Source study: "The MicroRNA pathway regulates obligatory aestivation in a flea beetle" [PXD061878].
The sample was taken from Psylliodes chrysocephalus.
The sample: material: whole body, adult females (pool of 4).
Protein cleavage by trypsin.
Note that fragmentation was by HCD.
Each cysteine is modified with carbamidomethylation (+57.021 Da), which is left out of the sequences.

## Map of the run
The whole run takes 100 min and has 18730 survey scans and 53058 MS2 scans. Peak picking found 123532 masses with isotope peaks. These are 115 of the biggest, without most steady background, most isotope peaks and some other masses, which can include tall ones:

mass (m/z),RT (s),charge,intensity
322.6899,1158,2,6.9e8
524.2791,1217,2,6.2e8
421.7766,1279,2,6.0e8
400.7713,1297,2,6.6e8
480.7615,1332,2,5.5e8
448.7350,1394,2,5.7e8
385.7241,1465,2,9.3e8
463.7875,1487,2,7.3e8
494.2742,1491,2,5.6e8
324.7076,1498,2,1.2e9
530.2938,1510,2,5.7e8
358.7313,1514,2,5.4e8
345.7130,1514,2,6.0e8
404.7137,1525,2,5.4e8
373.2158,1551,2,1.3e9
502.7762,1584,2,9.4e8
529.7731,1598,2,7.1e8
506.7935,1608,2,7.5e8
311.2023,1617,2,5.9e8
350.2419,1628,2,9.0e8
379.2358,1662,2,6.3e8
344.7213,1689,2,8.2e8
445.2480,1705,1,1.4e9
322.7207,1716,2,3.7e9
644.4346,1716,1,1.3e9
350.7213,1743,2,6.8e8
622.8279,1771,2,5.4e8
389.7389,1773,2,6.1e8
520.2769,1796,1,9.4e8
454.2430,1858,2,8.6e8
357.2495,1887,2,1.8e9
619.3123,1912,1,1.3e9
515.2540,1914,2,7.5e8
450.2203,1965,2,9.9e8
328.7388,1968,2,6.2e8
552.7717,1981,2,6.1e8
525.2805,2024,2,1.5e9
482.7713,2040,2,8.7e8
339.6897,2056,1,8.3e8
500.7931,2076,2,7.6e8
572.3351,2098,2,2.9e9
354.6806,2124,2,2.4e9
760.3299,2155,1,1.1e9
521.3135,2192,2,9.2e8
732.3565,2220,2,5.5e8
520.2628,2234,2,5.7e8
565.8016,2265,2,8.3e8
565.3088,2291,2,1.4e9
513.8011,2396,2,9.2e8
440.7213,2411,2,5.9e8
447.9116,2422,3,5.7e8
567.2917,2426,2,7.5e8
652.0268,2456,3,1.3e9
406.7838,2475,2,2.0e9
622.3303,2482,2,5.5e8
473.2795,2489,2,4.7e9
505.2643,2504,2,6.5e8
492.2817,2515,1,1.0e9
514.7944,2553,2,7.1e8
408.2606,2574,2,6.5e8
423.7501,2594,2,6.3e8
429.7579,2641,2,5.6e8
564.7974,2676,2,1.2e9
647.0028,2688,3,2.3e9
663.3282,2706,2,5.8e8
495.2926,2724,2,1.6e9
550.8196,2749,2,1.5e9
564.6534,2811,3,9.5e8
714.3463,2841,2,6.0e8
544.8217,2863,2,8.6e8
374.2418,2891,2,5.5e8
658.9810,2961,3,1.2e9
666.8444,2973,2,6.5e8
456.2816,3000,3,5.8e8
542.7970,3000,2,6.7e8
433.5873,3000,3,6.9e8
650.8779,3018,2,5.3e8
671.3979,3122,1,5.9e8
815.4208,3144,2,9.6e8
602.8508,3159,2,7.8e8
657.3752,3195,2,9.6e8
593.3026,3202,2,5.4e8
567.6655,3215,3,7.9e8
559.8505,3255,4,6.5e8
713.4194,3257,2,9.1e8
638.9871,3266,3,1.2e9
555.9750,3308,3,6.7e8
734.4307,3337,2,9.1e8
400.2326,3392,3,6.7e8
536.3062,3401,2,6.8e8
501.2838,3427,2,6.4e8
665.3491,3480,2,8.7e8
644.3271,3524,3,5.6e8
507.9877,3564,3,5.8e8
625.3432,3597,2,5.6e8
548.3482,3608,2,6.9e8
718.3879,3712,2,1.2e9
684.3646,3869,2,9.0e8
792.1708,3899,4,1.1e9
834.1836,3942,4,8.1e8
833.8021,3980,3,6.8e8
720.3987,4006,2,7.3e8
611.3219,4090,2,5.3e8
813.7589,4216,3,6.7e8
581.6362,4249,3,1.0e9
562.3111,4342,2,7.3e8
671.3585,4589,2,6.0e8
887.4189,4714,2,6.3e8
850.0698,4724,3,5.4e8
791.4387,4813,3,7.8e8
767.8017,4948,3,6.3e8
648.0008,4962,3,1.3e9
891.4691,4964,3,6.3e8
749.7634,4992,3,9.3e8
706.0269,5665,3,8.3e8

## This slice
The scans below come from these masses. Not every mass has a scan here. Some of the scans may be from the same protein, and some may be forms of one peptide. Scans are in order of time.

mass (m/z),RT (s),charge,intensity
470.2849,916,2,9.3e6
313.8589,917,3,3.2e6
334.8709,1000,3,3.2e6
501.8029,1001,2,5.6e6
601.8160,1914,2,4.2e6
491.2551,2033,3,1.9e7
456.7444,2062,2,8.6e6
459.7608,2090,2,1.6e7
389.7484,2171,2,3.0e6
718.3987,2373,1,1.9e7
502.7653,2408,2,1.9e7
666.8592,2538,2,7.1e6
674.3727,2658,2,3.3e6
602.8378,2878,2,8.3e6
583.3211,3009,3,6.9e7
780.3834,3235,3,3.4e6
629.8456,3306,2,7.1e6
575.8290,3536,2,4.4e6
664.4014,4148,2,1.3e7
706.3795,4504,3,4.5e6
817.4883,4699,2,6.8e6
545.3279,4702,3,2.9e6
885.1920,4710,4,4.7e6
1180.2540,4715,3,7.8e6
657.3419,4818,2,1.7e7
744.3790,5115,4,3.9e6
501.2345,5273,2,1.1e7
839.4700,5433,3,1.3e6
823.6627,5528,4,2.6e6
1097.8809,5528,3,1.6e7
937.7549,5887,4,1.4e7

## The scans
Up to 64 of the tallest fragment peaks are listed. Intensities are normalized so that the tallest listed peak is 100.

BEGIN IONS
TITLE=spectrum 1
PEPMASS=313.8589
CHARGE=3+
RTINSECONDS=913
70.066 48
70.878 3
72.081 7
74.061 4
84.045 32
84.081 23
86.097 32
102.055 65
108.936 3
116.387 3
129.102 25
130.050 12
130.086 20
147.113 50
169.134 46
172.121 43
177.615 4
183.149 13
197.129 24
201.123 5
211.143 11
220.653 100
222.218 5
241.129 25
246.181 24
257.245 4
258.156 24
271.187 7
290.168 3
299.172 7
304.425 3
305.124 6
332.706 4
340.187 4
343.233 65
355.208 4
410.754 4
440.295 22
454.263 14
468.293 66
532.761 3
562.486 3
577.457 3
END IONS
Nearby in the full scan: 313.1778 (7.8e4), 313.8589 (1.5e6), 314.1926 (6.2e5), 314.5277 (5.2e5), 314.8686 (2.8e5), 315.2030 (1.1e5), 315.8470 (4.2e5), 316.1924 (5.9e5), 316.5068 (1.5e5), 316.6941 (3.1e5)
What each peak is:
70.066,imm. P
72.081,imm. V
74.061,y1^2+
84.045,imm. E-H2O
84.081,imm. K-NH3
86.097,imm. L/I
102.055,imm. E
129.102,y1-H2O
130.086,y1-NH3
147.113,y1
169.134,internal PV-CO
172.121,y3^2+
183.149,internal PL-CO
197.129,internal PV
211.143,internal PL
241.129,b2-NH3
246.181,y2
258.156,b2
290.168,b5-H2O^2+
299.172,b5^2+
332.706,y6-H2O^2+
340.187,internal PLE
343.233,y3
355.208,b3
410.754,y7-H2O^2+
440.295,a4
454.263,y4-H2O
468.293,b4
Match: TRPLEPVK - very high, 99%
Source protein: Malic enzyme (PSYICH_LOCUS2611, A0A9P0CCI7)

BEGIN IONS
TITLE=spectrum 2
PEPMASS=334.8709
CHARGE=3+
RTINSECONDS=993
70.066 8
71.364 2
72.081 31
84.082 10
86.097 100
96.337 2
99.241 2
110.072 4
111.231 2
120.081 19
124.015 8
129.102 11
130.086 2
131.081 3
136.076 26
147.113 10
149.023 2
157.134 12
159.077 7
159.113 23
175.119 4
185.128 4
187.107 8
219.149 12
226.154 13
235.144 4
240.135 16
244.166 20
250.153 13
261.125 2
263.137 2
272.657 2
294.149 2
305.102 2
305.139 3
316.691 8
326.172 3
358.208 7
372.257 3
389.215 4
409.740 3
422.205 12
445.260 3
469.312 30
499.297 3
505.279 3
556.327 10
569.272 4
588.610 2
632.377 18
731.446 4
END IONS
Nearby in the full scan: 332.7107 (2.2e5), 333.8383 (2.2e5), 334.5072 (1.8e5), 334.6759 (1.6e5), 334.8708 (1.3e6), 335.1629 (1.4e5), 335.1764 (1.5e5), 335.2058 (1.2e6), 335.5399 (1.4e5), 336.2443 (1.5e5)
What each peak is:
70.066,imm. P
72.081,imm. V
84.082,imm. K-NH3
86.097,imm. L/I
129.102,y1-H2O
130.086,y1-NH3
131.081,internal AS-CO
136.076,imm. Y
147.113,y1
157.134,a2
159.077,internal AS
159.113,internal SV-CO
185.128,b2
187.107,internal SV
226.154,y2-H2O
235.144,internal VY-CO
244.166,y2
261.125,internal YP
263.137,internal VY
316.691,y5^2+
372.257,y3
389.215,internal YPK
409.740,y7^2+
445.260,y8^2+
469.312,y4
632.377,y5
731.446,y6
Match: IASVYPKPK - very high, 99%
Source protein: Malic enzyme (PSYICH_LOCUS2611, A0A9P0CCI7)

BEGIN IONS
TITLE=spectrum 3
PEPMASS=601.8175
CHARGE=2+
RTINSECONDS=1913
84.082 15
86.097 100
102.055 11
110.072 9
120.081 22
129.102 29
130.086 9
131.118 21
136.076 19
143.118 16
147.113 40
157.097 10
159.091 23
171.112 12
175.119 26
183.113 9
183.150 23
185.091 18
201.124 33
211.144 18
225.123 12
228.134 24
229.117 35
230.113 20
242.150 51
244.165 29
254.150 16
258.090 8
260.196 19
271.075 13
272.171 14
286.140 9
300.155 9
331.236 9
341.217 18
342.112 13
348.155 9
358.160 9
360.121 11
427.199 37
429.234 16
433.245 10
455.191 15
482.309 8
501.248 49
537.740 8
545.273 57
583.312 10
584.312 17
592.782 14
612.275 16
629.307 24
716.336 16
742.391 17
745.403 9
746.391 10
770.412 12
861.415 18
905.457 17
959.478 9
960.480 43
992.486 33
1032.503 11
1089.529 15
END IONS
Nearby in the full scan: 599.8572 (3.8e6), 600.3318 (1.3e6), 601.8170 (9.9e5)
What each peak is:
84.082,imm. K-NH3
86.097,imm. L/I
129.102,y1-H2O
130.086,y1-NH3
136.076,imm. Y
147.113,y1
183.150,a2
211.144,b2
244.165,y2
348.155,internal PSY
501.248,y4
545.273,y9^2+
612.275,y5-NH3
629.307,y5
742.391,y6
905.457,y7
992.486,y8
1089.529,y9
Match: LPSYLQPCPK - very high, 99%
Source protein: Uncharacterized protein (PSYICH_LOCUS333, A0A9P0G6H4)

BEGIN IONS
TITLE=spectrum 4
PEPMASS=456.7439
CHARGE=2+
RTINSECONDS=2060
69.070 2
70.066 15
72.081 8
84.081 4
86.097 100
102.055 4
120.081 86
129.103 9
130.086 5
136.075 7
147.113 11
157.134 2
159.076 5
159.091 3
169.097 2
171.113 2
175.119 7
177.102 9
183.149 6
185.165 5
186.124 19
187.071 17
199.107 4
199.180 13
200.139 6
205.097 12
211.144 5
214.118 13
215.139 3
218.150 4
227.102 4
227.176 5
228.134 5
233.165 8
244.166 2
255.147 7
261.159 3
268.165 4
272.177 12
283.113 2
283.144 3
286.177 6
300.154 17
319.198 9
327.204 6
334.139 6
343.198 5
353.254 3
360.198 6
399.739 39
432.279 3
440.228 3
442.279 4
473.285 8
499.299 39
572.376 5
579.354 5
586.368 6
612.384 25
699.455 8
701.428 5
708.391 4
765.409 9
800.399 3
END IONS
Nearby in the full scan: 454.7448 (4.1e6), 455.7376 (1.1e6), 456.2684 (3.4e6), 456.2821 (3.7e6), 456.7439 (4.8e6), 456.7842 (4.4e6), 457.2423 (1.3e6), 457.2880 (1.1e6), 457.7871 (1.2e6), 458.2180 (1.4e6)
What each peak is:
84.081,imm. K-NH3
86.097,imm. L/I
102.055,imm. E
120.081,imm. F
129.103,y1-H2O
130.086,y1-NH3
147.113,y1
177.102,a2
200.139,y2-H2O
205.097,b2
218.150,y2
268.165,internal ITA-H2O
286.177,internal ITA
319.198,y3
334.139,b3
432.279,y4
579.354,y5
708.391,y6
765.409,y7
Match: FGEFITAK - very high, 99%
Source protein: Nucleoprotein TPR (PSYICH_LOCUS7324, A0A9P0CYE0)

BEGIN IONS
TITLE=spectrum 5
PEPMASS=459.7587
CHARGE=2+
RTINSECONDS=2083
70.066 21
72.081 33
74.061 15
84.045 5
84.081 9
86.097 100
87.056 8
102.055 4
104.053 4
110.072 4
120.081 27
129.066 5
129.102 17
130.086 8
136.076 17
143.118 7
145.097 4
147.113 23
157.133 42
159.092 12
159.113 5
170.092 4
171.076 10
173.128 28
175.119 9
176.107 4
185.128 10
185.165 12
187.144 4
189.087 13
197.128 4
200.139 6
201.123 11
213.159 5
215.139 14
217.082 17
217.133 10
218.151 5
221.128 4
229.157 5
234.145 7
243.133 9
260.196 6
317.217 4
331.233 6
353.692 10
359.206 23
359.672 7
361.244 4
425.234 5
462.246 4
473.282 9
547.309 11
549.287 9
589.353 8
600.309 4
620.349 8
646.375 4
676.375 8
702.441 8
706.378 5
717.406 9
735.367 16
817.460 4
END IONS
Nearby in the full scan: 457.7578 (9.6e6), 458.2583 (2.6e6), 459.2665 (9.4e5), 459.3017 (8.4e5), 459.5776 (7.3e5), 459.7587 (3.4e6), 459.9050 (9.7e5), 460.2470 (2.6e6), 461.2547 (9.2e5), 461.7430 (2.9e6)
What each peak is:
74.061,a1
84.081,imm. K-NH3
86.097,imm. L/I
129.102,y1-H2O
130.086,y1-NH3
147.113,y1
189.087,a2
217.082,b2
229.157,y4-NH3^2+
260.196,y2
361.244,y3
589.353,y5
702.441,y6
817.460,y7
Match: TDIDLTIK - very high, 99%
Source protein: Uncharacterized protein (PSYICH_LOCUS333, A0A9P0G6H4)

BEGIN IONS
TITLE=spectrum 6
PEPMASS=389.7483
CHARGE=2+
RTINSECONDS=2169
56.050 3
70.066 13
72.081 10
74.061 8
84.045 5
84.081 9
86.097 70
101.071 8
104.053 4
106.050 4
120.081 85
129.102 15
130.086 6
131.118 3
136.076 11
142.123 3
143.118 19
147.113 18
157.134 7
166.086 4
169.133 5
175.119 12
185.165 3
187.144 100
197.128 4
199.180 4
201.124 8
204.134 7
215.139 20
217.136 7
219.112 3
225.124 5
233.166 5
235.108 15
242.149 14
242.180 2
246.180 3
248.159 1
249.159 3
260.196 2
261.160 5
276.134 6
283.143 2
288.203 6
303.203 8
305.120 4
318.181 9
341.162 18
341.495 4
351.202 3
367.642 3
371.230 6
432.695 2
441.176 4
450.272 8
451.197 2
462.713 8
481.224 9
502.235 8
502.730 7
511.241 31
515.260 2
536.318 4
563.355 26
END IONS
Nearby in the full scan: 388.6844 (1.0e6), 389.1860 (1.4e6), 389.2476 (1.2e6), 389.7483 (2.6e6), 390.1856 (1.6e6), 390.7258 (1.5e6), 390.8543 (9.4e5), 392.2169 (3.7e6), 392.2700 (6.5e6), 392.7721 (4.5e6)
What each peak is: none made
Match: none found

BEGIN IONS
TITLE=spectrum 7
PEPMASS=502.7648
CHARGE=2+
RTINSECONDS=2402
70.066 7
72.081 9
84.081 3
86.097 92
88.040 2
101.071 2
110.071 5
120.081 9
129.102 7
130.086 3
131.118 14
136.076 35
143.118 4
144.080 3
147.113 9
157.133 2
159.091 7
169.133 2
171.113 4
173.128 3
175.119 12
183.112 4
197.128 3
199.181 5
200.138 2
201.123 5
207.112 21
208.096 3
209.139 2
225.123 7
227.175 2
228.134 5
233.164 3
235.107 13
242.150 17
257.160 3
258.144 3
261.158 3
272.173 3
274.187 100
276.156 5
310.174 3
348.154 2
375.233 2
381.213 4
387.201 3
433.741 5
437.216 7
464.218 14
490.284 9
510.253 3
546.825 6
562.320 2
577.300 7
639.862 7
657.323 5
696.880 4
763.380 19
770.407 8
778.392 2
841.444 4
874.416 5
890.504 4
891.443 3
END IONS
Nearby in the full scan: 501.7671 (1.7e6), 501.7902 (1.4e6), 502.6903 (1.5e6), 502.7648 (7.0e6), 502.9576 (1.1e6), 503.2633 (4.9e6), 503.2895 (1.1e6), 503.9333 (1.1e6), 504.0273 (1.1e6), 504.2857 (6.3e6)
What each peak is:
84.081,imm. K-NH3
86.097,imm. L/I
101.071,imm. Q
129.102,y1-H2O
130.086,y1-NH3
147.113,y1
159.091,imm. W
225.123,b2-NH3
242.150,b2
258.144,y2-H2O
276.156,y2
437.216,y7-H2O^2+
464.218,y4
577.300,y5
763.380,y6
874.416,y7-NH3
891.443,y7
Match: IQWLGMEK - very high, 99%
Source protein: Prefoldin subunit 5 (PSYICH_LOCUS13999, A0A9P0D9X1)
Likely co-fragmented peptide: YALFEAYK [z=2] - b2 235.107, y2 310.174, y3 381.213, y4 510.253, y5 657.323, y6 770.407, y7 841.444

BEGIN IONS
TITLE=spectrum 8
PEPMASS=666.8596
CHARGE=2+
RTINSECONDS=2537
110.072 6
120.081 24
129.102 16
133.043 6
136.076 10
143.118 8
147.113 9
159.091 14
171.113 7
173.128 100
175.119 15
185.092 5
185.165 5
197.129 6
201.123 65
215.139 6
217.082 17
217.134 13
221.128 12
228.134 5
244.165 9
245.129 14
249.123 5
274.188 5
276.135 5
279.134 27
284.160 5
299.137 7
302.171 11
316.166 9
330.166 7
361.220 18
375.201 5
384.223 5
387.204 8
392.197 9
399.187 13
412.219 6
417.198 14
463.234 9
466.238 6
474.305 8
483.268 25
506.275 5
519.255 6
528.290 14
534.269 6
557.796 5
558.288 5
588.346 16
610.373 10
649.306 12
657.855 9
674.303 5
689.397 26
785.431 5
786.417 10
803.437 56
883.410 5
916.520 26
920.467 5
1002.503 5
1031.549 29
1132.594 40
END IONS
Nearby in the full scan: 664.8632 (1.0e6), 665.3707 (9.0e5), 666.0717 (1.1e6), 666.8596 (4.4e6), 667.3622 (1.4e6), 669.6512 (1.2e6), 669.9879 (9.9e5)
What each peak is:
173.128,a2
175.119,y1
197.129,internal LT-H2O
201.123,b2
215.139,internal LT
217.082,internal TD
228.134,internal LN
274.188,y2
284.160,b3-H2O
302.171,b3
330.166,internal LTD
361.220,y3
399.187,b4-H2O
417.198,b4
474.305,y4
557.796,y10-H2O^2+
558.288,y10-NH3^2+
588.346,y5
657.855,prec-H2O^2+
689.397,y6
785.431,y7-H2O
786.417,y7-NH3
803.437,y7
916.520,y8
1031.549,y9
1132.594,y10
Match: SLTDLNTNLSVR - very high, 99%
Source protein: Nucleoprotein TPR (PSYICH_LOCUS7324, A0A9P0CYE0)

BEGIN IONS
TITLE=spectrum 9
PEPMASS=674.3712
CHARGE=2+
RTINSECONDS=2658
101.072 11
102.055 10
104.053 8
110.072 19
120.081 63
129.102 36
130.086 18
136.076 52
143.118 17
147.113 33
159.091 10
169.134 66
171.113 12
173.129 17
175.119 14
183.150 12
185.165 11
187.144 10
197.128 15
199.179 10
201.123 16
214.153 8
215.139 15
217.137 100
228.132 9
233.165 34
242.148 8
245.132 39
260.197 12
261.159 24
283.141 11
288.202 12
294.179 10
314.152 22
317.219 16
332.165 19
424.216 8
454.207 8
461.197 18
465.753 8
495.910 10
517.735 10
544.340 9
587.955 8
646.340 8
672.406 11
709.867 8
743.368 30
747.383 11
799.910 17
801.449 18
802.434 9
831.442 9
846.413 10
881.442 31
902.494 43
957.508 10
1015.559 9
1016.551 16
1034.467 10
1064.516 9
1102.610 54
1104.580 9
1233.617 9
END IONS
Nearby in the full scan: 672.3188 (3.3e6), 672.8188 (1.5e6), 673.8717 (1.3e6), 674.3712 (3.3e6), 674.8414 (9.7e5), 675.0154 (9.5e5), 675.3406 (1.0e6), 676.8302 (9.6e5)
What each peak is:
101.072,imm. Q
102.055,imm. E
104.053,imm. M
129.102,y1-H2O
130.086,y1-NH3
147.113,y1
217.137,a2
245.132,b2
260.197,y2
314.152,b3-H2O
317.219,y3
332.165,b3
544.340,y5
672.406,y6
801.449,y7
902.494,y8
1102.610,y10
Match: IMSLTEQNIGLK selected as M+1 - very high, 99%
Source protein: Nucleoprotein TPR (PSYICH_LOCUS7324, A0A9P0CYE0)

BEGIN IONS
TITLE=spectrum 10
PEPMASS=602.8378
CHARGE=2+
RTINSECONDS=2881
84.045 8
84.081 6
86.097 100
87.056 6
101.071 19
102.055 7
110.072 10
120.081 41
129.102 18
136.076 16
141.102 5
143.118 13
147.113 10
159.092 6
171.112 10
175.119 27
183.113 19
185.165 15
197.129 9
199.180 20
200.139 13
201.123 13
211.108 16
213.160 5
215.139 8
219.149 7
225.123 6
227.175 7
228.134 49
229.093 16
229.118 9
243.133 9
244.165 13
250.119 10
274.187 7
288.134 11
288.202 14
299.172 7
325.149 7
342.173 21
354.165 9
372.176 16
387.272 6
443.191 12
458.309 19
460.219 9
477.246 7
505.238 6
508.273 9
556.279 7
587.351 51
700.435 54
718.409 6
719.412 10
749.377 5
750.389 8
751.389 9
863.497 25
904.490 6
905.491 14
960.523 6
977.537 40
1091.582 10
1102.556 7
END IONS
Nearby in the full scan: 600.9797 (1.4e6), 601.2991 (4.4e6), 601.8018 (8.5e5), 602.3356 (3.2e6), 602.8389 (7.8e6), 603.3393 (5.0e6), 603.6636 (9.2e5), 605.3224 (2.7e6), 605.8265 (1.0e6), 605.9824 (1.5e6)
What each peak is:
84.045,imm. E-H2O
86.097,imm. L/I
87.056,imm. N
102.055,imm. E
136.076,imm. Y
175.119,y1
185.165,internal IV-CO
200.139,a2
211.108,b2-NH3
213.160,internal IV
215.139,internal IE-CO
225.123,internal IE-H2O
228.134,b2
229.093,internal NN
243.133,internal IE
274.187,y2
325.149,b3-NH3
342.173,b3
387.272,y3
458.309,y4
477.246,a4
505.238,b4
587.351,y5
700.435,y6
863.497,y7
960.523,y8-NH3
977.537,y8
1091.582,y9
Match: LNNYIEAIVR - very high, 99%
Source protein: Nucleoprotein TPR (PSYICH_LOCUS7324, A0A9P0CYE0)

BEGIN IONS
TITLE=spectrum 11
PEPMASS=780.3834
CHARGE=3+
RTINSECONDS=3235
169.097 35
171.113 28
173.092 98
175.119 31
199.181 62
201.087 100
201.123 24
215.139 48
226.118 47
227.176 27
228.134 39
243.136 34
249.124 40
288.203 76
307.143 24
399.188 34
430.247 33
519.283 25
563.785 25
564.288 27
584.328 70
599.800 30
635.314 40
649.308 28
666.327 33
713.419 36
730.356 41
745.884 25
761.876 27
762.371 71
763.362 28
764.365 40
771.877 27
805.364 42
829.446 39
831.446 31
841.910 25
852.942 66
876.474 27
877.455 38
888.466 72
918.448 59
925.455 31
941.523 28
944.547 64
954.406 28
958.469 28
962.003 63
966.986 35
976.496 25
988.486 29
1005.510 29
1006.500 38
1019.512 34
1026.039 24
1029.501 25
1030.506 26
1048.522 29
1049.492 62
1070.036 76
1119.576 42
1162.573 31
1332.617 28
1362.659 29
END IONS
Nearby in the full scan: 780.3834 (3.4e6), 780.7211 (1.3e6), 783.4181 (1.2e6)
What each peak is:
173.092,a2
201.087,b2
635.314,y5
745.884,y12^2+
764.365,y6
852.942,y14^2+
877.455,y7
888.466,y15^2+
962.003,y16^2+
988.486,y8-H2O
1006.500,y8
1019.512,y17^2+
1070.036,y18^2+
1119.576,y9
Match: AETDFATLNEKLELECQSLK - very high, 99%
Source protein: Nucleoprotein TPR (PSYICH_LOCUS7324, A0A9P0CYE0)
Likely co-fragmented peptide: TPAELMLSQCPWK [z=2] - b4 399.188, y3 430.247, y6 805.364, y7 918.448, y8 1049.492, y9 1162.573, y11 1362.659

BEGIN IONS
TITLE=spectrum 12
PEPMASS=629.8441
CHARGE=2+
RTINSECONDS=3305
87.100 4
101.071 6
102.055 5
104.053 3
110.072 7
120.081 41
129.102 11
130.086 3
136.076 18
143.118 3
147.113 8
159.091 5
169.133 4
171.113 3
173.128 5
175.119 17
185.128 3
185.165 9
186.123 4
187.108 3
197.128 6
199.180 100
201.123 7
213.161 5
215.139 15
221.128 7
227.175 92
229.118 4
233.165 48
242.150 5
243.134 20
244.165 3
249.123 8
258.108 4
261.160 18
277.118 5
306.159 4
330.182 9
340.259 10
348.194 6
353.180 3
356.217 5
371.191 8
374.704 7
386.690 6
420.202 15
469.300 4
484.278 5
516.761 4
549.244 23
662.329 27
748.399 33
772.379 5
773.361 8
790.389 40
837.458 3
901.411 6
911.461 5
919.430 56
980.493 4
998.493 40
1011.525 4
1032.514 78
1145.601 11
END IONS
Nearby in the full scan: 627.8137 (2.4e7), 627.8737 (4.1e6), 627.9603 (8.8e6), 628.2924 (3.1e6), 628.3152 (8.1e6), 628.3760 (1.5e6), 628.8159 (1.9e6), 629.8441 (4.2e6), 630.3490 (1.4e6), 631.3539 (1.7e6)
What each peak is:
101.071,imm. Q
102.055,imm. E
104.053,imm. M
175.119,y1
199.180,a2
215.139,internal LE-CO
227.175,b2
242.150,internal QL
243.134,internal LE
258.108,internal EQ
306.159,y2
340.259,b3
353.180,internal LEQ-H2O
356.217,internal LLE
371.191,internal LEQ
386.690,y6-H2O^2+
420.202,y3
469.300,b4
484.278,internal LLEQ
516.761,y8^2+
549.244,y4
662.329,y5
772.379,y6-H2O
773.361,y6-NH3
790.389,y6
901.411,y7-H2O
919.430,y7
1032.514,y8
1145.601,y9
Match: ILLEQLENMR - very high, 99%
Source protein: Nucleoprotein TPR (PSYICH_LOCUS7324, A0A9P0CYE0)

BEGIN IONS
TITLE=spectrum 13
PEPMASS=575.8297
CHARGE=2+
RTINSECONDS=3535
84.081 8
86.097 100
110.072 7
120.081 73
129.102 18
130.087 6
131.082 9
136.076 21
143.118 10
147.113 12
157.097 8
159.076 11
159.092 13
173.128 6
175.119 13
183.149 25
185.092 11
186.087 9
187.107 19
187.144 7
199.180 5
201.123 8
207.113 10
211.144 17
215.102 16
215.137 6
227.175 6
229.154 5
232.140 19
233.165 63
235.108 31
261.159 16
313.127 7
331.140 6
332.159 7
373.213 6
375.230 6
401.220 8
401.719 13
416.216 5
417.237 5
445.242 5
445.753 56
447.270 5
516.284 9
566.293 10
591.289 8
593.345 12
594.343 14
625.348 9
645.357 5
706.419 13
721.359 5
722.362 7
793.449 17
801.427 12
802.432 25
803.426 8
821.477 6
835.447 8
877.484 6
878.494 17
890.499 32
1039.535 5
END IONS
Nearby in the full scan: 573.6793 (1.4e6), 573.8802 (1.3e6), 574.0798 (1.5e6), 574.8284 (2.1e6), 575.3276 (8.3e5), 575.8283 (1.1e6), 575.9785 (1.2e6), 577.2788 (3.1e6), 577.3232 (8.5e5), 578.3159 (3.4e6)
What each peak is:
84.081,imm. K-NH3
86.097,imm. L/I
120.081,imm. F
129.102,y1-H2O
130.087,y1-NH3
147.113,y1
157.097,internal PS-CO
183.149,internal LP-CO
185.092,internal PS
207.113,internal SF-CO
211.144,internal LP
233.165,a2
235.108,internal SF
261.159,b2
332.159,internal PSF
375.230,y3
445.242,b4
445.753,y8^2+
516.284,internal PSFLA
706.419,y6
793.449,y7
890.499,y8
Match: FLPSFLAVEK - very high, 98%
Source protein: N(4)-(beta-N-acetylglucosaminyl)-L-asparaginase (PSYICH_LOCUS6626, A0A9P0GEB3)

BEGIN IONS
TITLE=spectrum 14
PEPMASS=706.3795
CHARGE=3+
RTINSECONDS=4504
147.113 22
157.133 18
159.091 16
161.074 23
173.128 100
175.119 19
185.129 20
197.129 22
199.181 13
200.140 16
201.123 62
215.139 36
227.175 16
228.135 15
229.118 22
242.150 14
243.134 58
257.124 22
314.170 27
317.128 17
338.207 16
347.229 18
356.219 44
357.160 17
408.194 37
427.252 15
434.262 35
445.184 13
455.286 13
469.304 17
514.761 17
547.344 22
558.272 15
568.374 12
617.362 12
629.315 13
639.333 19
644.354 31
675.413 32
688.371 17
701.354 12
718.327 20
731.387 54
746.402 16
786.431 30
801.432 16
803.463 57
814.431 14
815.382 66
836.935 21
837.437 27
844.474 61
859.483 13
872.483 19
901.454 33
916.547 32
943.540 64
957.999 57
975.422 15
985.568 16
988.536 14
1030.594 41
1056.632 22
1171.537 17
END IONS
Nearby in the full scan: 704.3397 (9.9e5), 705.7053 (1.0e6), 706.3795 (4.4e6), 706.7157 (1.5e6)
What each peak is:
147.113,y1
161.074,a2
317.128,b3
338.207,y6^2+
347.229,y3
434.262,y4
445.184,b4
547.344,y5
558.272,b5
675.413,y6
786.431,y7-NH3
803.463,y7
916.547,y8
1030.594,y9
Match: GMQQIDLTSLNIQQLSSLK - very high, 99%
Source protein: Prefoldin subunit 5 (PSYICH_LOCUS13999, A0A9P0D9X1)

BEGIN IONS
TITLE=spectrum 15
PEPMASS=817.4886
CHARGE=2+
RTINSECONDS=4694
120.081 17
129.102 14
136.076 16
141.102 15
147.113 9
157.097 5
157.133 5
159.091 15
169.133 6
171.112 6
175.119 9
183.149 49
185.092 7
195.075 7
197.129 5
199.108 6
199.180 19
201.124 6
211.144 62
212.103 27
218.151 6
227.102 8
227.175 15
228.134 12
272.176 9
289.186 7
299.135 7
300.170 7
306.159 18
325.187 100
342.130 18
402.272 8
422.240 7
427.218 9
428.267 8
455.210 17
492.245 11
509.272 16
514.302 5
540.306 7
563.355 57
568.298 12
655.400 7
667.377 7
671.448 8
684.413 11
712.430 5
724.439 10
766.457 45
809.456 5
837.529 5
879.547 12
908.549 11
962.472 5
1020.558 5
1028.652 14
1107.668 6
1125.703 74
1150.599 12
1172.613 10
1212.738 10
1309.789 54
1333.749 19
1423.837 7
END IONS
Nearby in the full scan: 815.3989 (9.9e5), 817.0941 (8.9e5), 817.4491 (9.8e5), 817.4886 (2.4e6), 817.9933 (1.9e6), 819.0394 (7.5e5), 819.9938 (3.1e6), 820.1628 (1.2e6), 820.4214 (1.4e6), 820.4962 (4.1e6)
What each peak is:
120.081,imm. F
129.102,y1-H2O
147.113,y1
157.097,internal PS-CO
171.112,internal LG
183.149,a2
185.092,internal PS
201.124,y2-NH3
211.144,b2
212.103,internal NP
218.151,y2
228.134,internal LN
289.186,y3
299.135,internal NPS
325.187,b3
402.272,y4
422.240,b4
492.245,b5-NH3
509.272,b5
563.355,y11^2+
655.400,y13^2+
671.448,y7
1020.558,b10
1028.652,y10
1125.703,y11
1212.738,y12
1309.789,y13
1423.837,y14
Match: PLNPSPPFLGLVLAAK - very high, 99%
Source protein: CTP synthase (PSYICH_LOCUS13932, A0A9P0D6P0)

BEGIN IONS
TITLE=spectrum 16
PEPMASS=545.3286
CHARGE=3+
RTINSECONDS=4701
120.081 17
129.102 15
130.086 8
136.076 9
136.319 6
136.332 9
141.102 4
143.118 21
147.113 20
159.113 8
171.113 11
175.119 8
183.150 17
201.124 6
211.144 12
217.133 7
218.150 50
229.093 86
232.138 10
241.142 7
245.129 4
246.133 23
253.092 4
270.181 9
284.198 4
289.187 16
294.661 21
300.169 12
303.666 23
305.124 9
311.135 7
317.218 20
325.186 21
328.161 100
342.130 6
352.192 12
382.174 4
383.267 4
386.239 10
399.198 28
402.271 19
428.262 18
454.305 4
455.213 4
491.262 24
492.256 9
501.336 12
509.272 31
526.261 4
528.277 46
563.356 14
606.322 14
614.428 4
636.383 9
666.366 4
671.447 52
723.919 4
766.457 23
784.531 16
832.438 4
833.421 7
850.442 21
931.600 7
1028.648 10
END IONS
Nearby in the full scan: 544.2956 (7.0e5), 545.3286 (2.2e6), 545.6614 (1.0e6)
Same neutral mass as scan 15, at another charge and at about the same time. Recurring here: that scan's b5, y1, y2, y3, y4, y7, y10 and y11^2+.
What each peak is:
120.081,imm. F
129.102,y1-H2O
130.086,y1-NH3
147.113,y1
183.150,a2
201.124,y2-NH3
211.144,b2
218.150,y2
270.181,internal GLV
284.198,internal LGL
289.187,y3
325.186,b3
383.267,internal LGLV
402.271,y4
491.262,b5-H2O
501.336,y5
509.272,b5
563.356,y11^2+
606.322,b6
614.428,y6
671.447,y7
784.531,y8
832.438,b8-H2O
833.421,b8-NH3
850.442,b8
931.600,y9
1028.648,y10
Match: PLNPSPPFLGLVLAAK - very high, 99%
Source protein: CTP synthase (PSYICH_LOCUS13932, A0A9P0D6P0)

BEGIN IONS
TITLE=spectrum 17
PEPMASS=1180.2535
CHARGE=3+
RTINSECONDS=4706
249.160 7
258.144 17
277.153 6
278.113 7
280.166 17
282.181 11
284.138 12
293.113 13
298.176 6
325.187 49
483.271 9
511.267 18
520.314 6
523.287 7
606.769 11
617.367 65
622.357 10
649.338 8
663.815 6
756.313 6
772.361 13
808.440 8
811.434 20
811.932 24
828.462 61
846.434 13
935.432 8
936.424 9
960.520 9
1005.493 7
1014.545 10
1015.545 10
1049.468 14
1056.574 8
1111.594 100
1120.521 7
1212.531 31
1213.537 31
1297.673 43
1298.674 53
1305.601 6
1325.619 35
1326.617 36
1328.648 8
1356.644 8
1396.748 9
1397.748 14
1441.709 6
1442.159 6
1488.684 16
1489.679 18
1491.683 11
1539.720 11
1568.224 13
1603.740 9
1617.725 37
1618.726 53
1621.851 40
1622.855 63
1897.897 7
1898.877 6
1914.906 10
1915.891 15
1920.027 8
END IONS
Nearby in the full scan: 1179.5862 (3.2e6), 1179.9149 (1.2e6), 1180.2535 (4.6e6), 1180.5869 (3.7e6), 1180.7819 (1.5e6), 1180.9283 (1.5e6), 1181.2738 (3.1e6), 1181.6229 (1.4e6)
What each peak is:
249.160,a2
277.153,b2
278.113,internal YN
280.166,internal PSL-H2O
284.138,internal WP
293.113,internal YE
298.176,internal PSL
325.187,internal PQV
511.267,internal PQVW
520.314,y4
523.287,internal PSLPQ
606.769,b9^2+
617.367,y5
622.357,internal PSLPQV
649.338,y10^2+
772.361,b6
811.434,y13^2+
811.932,y13^2+ isotope
828.462,y7
935.432,b7
1014.545,y8
1015.545,y17-H2O^2+
1049.468,b8
1111.594,y9
1212.531,b9
1213.537,b9 isotope
1297.673,y10
1298.674,y10 isotope
1325.619,b10
1326.617,b10 isotope
1396.748,y11
1397.748,y11 isotope
1488.684,b11
1489.679,b11 isotope
1617.725,b12
1618.726,b12 isotope
1621.851,y13
1622.855,y13 isotope
1914.906,b15
Match: YIETHQYNYIYEPSLPQVWPWPNPPYIK selected as M+3 - high, 85%; YIETHQYNYIYEPSLPQ[Deamidated]VWPWPNPPYIK selected as M+2 - very low, 15%
The 1 Da shift has two readings: isotope or deamidation.
Source protein: Malic enzyme (PSYICH_LOCUS2611, A0A9P0CCI7)

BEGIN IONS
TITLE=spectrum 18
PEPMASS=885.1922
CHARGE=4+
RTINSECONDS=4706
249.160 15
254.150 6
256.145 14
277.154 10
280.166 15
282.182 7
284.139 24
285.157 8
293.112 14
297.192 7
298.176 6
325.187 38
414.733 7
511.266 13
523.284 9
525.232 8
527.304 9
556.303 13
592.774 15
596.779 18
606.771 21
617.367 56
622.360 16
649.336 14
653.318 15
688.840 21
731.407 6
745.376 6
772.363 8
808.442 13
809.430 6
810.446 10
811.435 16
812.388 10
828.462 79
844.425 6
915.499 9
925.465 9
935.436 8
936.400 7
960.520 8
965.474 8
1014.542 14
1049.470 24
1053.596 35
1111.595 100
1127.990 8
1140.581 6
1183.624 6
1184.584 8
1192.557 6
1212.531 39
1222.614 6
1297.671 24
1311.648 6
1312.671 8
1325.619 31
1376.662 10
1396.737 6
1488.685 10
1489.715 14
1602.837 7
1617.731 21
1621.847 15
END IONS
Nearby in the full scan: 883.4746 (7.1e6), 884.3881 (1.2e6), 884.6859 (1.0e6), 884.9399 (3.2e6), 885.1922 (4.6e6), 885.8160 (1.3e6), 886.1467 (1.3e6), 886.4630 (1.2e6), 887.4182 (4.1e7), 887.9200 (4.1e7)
What each peak is:
249.160,a2
256.145,internal WP-CO
277.154,b2
280.166,internal PSL-H2O
284.139,internal WP
293.112,internal YE
298.176,internal PSL
325.187,internal PQV
414.733,y7^2+
511.266,internal PQVW
523.284,internal PSLPQ
525.232,b8^2+
556.303,y9^2+
606.771,b9^2+
617.367,y5
622.360,internal PSLPQV
649.336,y10^2+
731.407,y6
772.363,b6
811.435,y13^2+
828.462,y7
935.436,b7
1014.542,y8
1049.470,b8
1111.595,y9
1212.531,b9
1297.671,y10
1325.619,b10
1396.737,y11
1488.685,b11
1617.731,b12
1621.847,y13
Match: YIETHQYNYIYEPSLPQVWPWPNPPYIK selected as M+2 - very high, 99%
Source protein: Malic enzyme (PSYICH_LOCUS2611, A0A9P0CCI7)

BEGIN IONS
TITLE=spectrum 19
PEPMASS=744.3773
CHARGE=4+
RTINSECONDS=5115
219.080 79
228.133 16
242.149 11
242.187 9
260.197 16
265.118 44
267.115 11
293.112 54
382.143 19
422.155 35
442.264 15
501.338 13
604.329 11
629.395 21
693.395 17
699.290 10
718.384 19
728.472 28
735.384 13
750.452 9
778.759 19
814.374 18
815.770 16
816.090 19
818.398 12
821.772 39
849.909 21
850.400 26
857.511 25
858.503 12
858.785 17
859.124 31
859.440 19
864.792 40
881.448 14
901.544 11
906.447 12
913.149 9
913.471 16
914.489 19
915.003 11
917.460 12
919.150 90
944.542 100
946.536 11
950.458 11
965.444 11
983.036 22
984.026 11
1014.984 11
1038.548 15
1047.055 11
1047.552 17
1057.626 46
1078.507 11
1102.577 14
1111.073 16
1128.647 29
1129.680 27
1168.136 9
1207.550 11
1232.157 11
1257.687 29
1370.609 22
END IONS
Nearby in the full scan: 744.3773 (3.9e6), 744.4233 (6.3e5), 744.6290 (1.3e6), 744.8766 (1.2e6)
What each peak is:
219.080,b2
228.133,internal VQ
242.149,internal LQ
242.187,y2-H2O
260.197,y2
265.118,internal YE-CO
293.112,internal YE
382.143,b3
422.155,internal YEE
442.264,internal LKEA
501.338,y4
629.395,y5
693.395,y12^2+
728.472,y6
778.759,y20^3+
821.772,y21^3+
849.909,b14-H2O^2+
850.400,b14-NH3^2+
857.511,y7
864.792,y22^3+
914.489,y16^2+
919.150,y23^3+
944.542,y8
983.036,y17^2+
1038.548,y18-NH3^2+
1047.055,y18^2+
1047.552,y18^2+ isotope
1057.626,y9
1102.577,y19-NH3^2+
1111.073,y19^2+
1128.647,y10
1232.157,y21^2+
1257.687,y11
Match: SMYEELQQHAEELKEALSEVQQLLK selected as M+1 - very high, 98%
Source protein: Nucleoprotein TPR (PSYICH_LOCUS7324, A0A9P0CYE0)

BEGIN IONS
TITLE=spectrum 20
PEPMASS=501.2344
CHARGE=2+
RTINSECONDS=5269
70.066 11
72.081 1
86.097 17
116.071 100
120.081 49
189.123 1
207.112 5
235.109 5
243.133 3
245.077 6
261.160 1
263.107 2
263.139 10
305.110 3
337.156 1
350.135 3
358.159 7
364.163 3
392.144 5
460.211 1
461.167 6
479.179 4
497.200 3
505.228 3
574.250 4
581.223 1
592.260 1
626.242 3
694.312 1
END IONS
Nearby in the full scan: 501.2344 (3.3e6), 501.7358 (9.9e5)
What each peak is:
70.066,imm. P
86.097,imm. L/I
116.071,y1
120.081,imm. F
207.112,a2
235.109,b2
243.133,internal EL
245.077,internal DE
261.160,internal LF
263.139,y2
350.135,internal SFD
358.159,internal DEL
364.163,b3-H2O
392.144,internal FDE
479.179,internal SFDE
497.200,b4
505.228,internal FDEL
626.242,b5
Match: FSFDELFP - moderate, 80%
Source protein: Uncharacterized protein (PSYICH_LOCUS333, A0A9P0G6H4), if the peptide is right

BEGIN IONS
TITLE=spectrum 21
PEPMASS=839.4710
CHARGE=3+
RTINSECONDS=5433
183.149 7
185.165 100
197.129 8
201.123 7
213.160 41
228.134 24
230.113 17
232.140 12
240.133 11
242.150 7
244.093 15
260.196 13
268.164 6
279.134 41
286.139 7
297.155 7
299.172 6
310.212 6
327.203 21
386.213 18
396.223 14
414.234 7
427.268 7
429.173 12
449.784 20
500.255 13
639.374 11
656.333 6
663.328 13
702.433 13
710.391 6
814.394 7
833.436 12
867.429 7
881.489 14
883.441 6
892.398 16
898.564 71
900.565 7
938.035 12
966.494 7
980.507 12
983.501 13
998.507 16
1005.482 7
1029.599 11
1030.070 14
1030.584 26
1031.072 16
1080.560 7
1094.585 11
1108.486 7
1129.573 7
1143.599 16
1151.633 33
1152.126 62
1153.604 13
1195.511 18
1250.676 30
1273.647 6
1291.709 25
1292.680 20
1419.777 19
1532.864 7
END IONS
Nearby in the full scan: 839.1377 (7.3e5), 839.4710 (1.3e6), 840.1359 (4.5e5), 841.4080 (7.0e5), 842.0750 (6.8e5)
What each peak is:
185.165,a2
213.160,b2
260.196,y2
299.172,internal NAL
310.212,internal PVL
327.203,b3
429.173,internal NENA
449.784,y8^2+
702.433,y6
710.391,y12^2+
883.441,b8
898.564,y8
1029.599,y9
1030.070,y18^2+
1094.585,y19^2+
1151.633,y20^2+
1152.126,y20^2+ isotope
1291.709,y11
1419.777,y12
1532.864,y13
Match: VLNENALEVIKDFMPVLTEVIK selected as M+2 - very high, 98%
Source protein: Uncharacterized protein (PSYICH_LOCUS333, A0A9P0G6H4)

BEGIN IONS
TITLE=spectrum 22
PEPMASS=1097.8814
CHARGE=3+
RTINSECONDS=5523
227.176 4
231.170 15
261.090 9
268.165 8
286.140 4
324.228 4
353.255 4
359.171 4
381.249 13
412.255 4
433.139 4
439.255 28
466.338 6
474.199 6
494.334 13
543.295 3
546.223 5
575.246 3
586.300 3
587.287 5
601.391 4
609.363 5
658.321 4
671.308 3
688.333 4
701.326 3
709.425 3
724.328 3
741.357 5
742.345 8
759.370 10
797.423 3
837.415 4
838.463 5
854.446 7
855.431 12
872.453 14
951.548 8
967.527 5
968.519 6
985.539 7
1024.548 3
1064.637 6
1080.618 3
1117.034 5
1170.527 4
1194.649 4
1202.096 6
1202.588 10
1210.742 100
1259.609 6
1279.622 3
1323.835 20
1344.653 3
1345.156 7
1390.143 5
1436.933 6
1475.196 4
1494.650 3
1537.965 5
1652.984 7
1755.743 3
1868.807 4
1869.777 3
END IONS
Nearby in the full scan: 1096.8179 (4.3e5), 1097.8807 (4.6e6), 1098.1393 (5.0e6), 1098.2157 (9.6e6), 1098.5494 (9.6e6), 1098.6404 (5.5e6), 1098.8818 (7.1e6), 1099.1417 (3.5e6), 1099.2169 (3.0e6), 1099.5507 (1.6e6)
What each peak is:
231.170,y2
268.165,b3
353.255,a4
381.249,b4
466.338,a5
494.334,b5
609.363,b6
967.527,b9
1080.618,b10
1194.649,b11
1202.096,b22^2+
1202.588,b22^2+ isotope
1344.653,b25^2+
1345.156,b25^2+ isotope
Match: GLPLIDPNFINPSQMHLPSDSEIGDMEIIV - high, 90%
Source protein: NADH dehydrogenase [ubiquinone] 1 beta subcomplex subunit 11, mitochondrial (PSYICH_LOCUS2101, A0A9P0CDV6)
Likely co-fragmented peptide: LALNMDTLIPATALGVVELIK [z=2] - b4 412.255, b5 543.295, y5 601.391, b6 658.321, b7 759.370, b8 872.453, b9 985.539, y12 1210.742, y15 1537.965, y16 1652.984

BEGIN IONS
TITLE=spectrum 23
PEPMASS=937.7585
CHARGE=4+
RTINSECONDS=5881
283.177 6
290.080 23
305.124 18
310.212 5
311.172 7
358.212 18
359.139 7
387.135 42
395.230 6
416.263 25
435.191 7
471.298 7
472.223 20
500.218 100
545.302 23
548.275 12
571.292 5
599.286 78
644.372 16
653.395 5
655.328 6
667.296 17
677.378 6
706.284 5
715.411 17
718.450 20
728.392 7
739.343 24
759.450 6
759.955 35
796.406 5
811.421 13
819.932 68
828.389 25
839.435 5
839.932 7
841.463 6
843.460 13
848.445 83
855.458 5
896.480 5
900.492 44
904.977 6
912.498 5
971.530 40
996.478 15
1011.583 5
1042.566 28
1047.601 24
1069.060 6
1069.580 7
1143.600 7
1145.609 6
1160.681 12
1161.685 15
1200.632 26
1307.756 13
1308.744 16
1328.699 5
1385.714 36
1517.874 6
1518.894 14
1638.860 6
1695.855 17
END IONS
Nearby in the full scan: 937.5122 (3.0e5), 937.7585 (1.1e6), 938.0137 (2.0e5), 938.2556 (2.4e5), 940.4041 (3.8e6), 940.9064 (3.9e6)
What each peak is: none made
Match: unidentified

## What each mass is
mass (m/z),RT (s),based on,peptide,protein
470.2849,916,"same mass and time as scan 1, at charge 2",TRPLEPVK,Malic enzyme (A0A9P0CCI7)
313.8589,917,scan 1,TRPLEPVK,Malic enzyme (A0A9P0CCI7)
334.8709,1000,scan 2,IASVYPKPK,Malic enzyme (A0A9P0CCI7)
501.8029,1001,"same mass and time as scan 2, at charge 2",IASVYPKPK,Malic enzyme (A0A9P0CCI7)
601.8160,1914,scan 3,LPSYLQPCPK,Uncharacterized protein (A0A9P0G6H4)
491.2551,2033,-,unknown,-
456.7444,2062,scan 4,FGEFITAK,Nucleoprotein TPR (A0A9P0CYE0)
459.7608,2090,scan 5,TDIDLTIK,Uncharacterized protein (A0A9P0G6H4)
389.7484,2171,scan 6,unknown,-
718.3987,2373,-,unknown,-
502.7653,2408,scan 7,IQWLGMEK,Prefoldin subunit 5 (A0A9P0D9X1)
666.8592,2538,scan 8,SLTDLNTNLSVR,Nucleoprotein TPR (A0A9P0CYE0)
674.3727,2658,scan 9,IMSLTEQNIGLK selected as M+1,Nucleoprotein TPR (A0A9P0CYE0)
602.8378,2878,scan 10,LNNYIEAIVR,Nucleoprotein TPR (A0A9P0CYE0)
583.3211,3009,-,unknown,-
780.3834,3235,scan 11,AETDFATLNEKLELECQSLK,Nucleoprotein TPR (A0A9P0CYE0)
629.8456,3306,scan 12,ILLEQLENMR,Nucleoprotein TPR (A0A9P0CYE0)
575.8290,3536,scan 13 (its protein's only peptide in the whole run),FLPSFLAVEK,N(4)-(beta-N-acetylglucosaminyl)-L-asparaginase (A0A9P0GEB3) (rests on one peptide)
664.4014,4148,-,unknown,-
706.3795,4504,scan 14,GMQQIDLTSLNIQQLSSLK,Prefoldin subunit 5 (A0A9P0D9X1)
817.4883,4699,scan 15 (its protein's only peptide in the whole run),PLNPSPPFLGLVLAAK,CTP synthase (A0A9P0D6P0) (rests on one peptide)
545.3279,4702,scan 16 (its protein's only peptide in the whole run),PLNPSPPFLGLVLAAK,CTP synthase (A0A9P0D6P0) (rests on one peptide)
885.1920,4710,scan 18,YIETHQYNYIYEPSLPQVWPWPNPPYIK selected as M+2,Malic enzyme (A0A9P0CCI7)
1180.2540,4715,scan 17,YIETHQYNYIYEPSLPQVWPWPNPPYIK selected as M+3,Malic enzyme (A0A9P0CCI7)
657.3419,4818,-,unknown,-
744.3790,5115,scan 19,SMYEELQQHAEELKEALSEVQQLLK selected as M+1,Nucleoprotein TPR (A0A9P0CYE0)
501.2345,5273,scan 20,FSFDELFP (uncertain),"Uncharacterized protein (A0A9P0G6H4), if the peptide is right"
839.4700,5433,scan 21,VLNENALEVIKDFMPVLTEVIK selected as M+2,Uncharacterized protein (A0A9P0G6H4)
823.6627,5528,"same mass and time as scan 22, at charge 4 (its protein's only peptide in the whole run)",GLPLIDPNFINPSQMHLPSDSEIGDMEIIV,"NADH dehydrogenase [ubiquinone] 1 beta subcomplex subunit 11, mitochondrial (A0A9P0CDV6) (rests on one peptide)"
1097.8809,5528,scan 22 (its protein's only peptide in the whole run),GLPLIDPNFINPSQMHLPSDSEIGDMEIIV,"NADH dehydrogenase [ubiquinone] 1 beta subcomplex subunit 11, mitochondrial (A0A9P0CDV6) (rests on one peptide)"
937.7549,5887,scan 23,unknown,-

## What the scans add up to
- Scans 1, 2, 17 and 18: 3 peptides of Malic enzyme (PSYICH_LOCUS2611, A0A9P0CCI7). These scans cover residues 562-570 and 575-610 of its 613 residues.
- Scans 3, 5 and 21: 3 peptides of Uncharacterized protein (PSYICH_LOCUS333, A0A9P0G6H4). These scans cover residues 21-30, 169-176 and 199-220 of its 241 residues. Scan 20 may belong here too.
- Scans 4, 8, 9, 10, 11, 12 and 19: 7 peptides of Nucleoprotein TPR (PSYICH_LOCUS7324, A0A9P0CYE0). These scans cover residues 35-42, 55-74, 244-255, 293-317, 415-424, 684-693 and 1567-1578 of its 2309 residues.
- Scans 7 and 14: 2 peptides of Prefoldin subunit 5 (PSYICH_LOCUS13999, A0A9P0D9X1). These scans cover residues 11-29 and 127-134 of its 161 residues.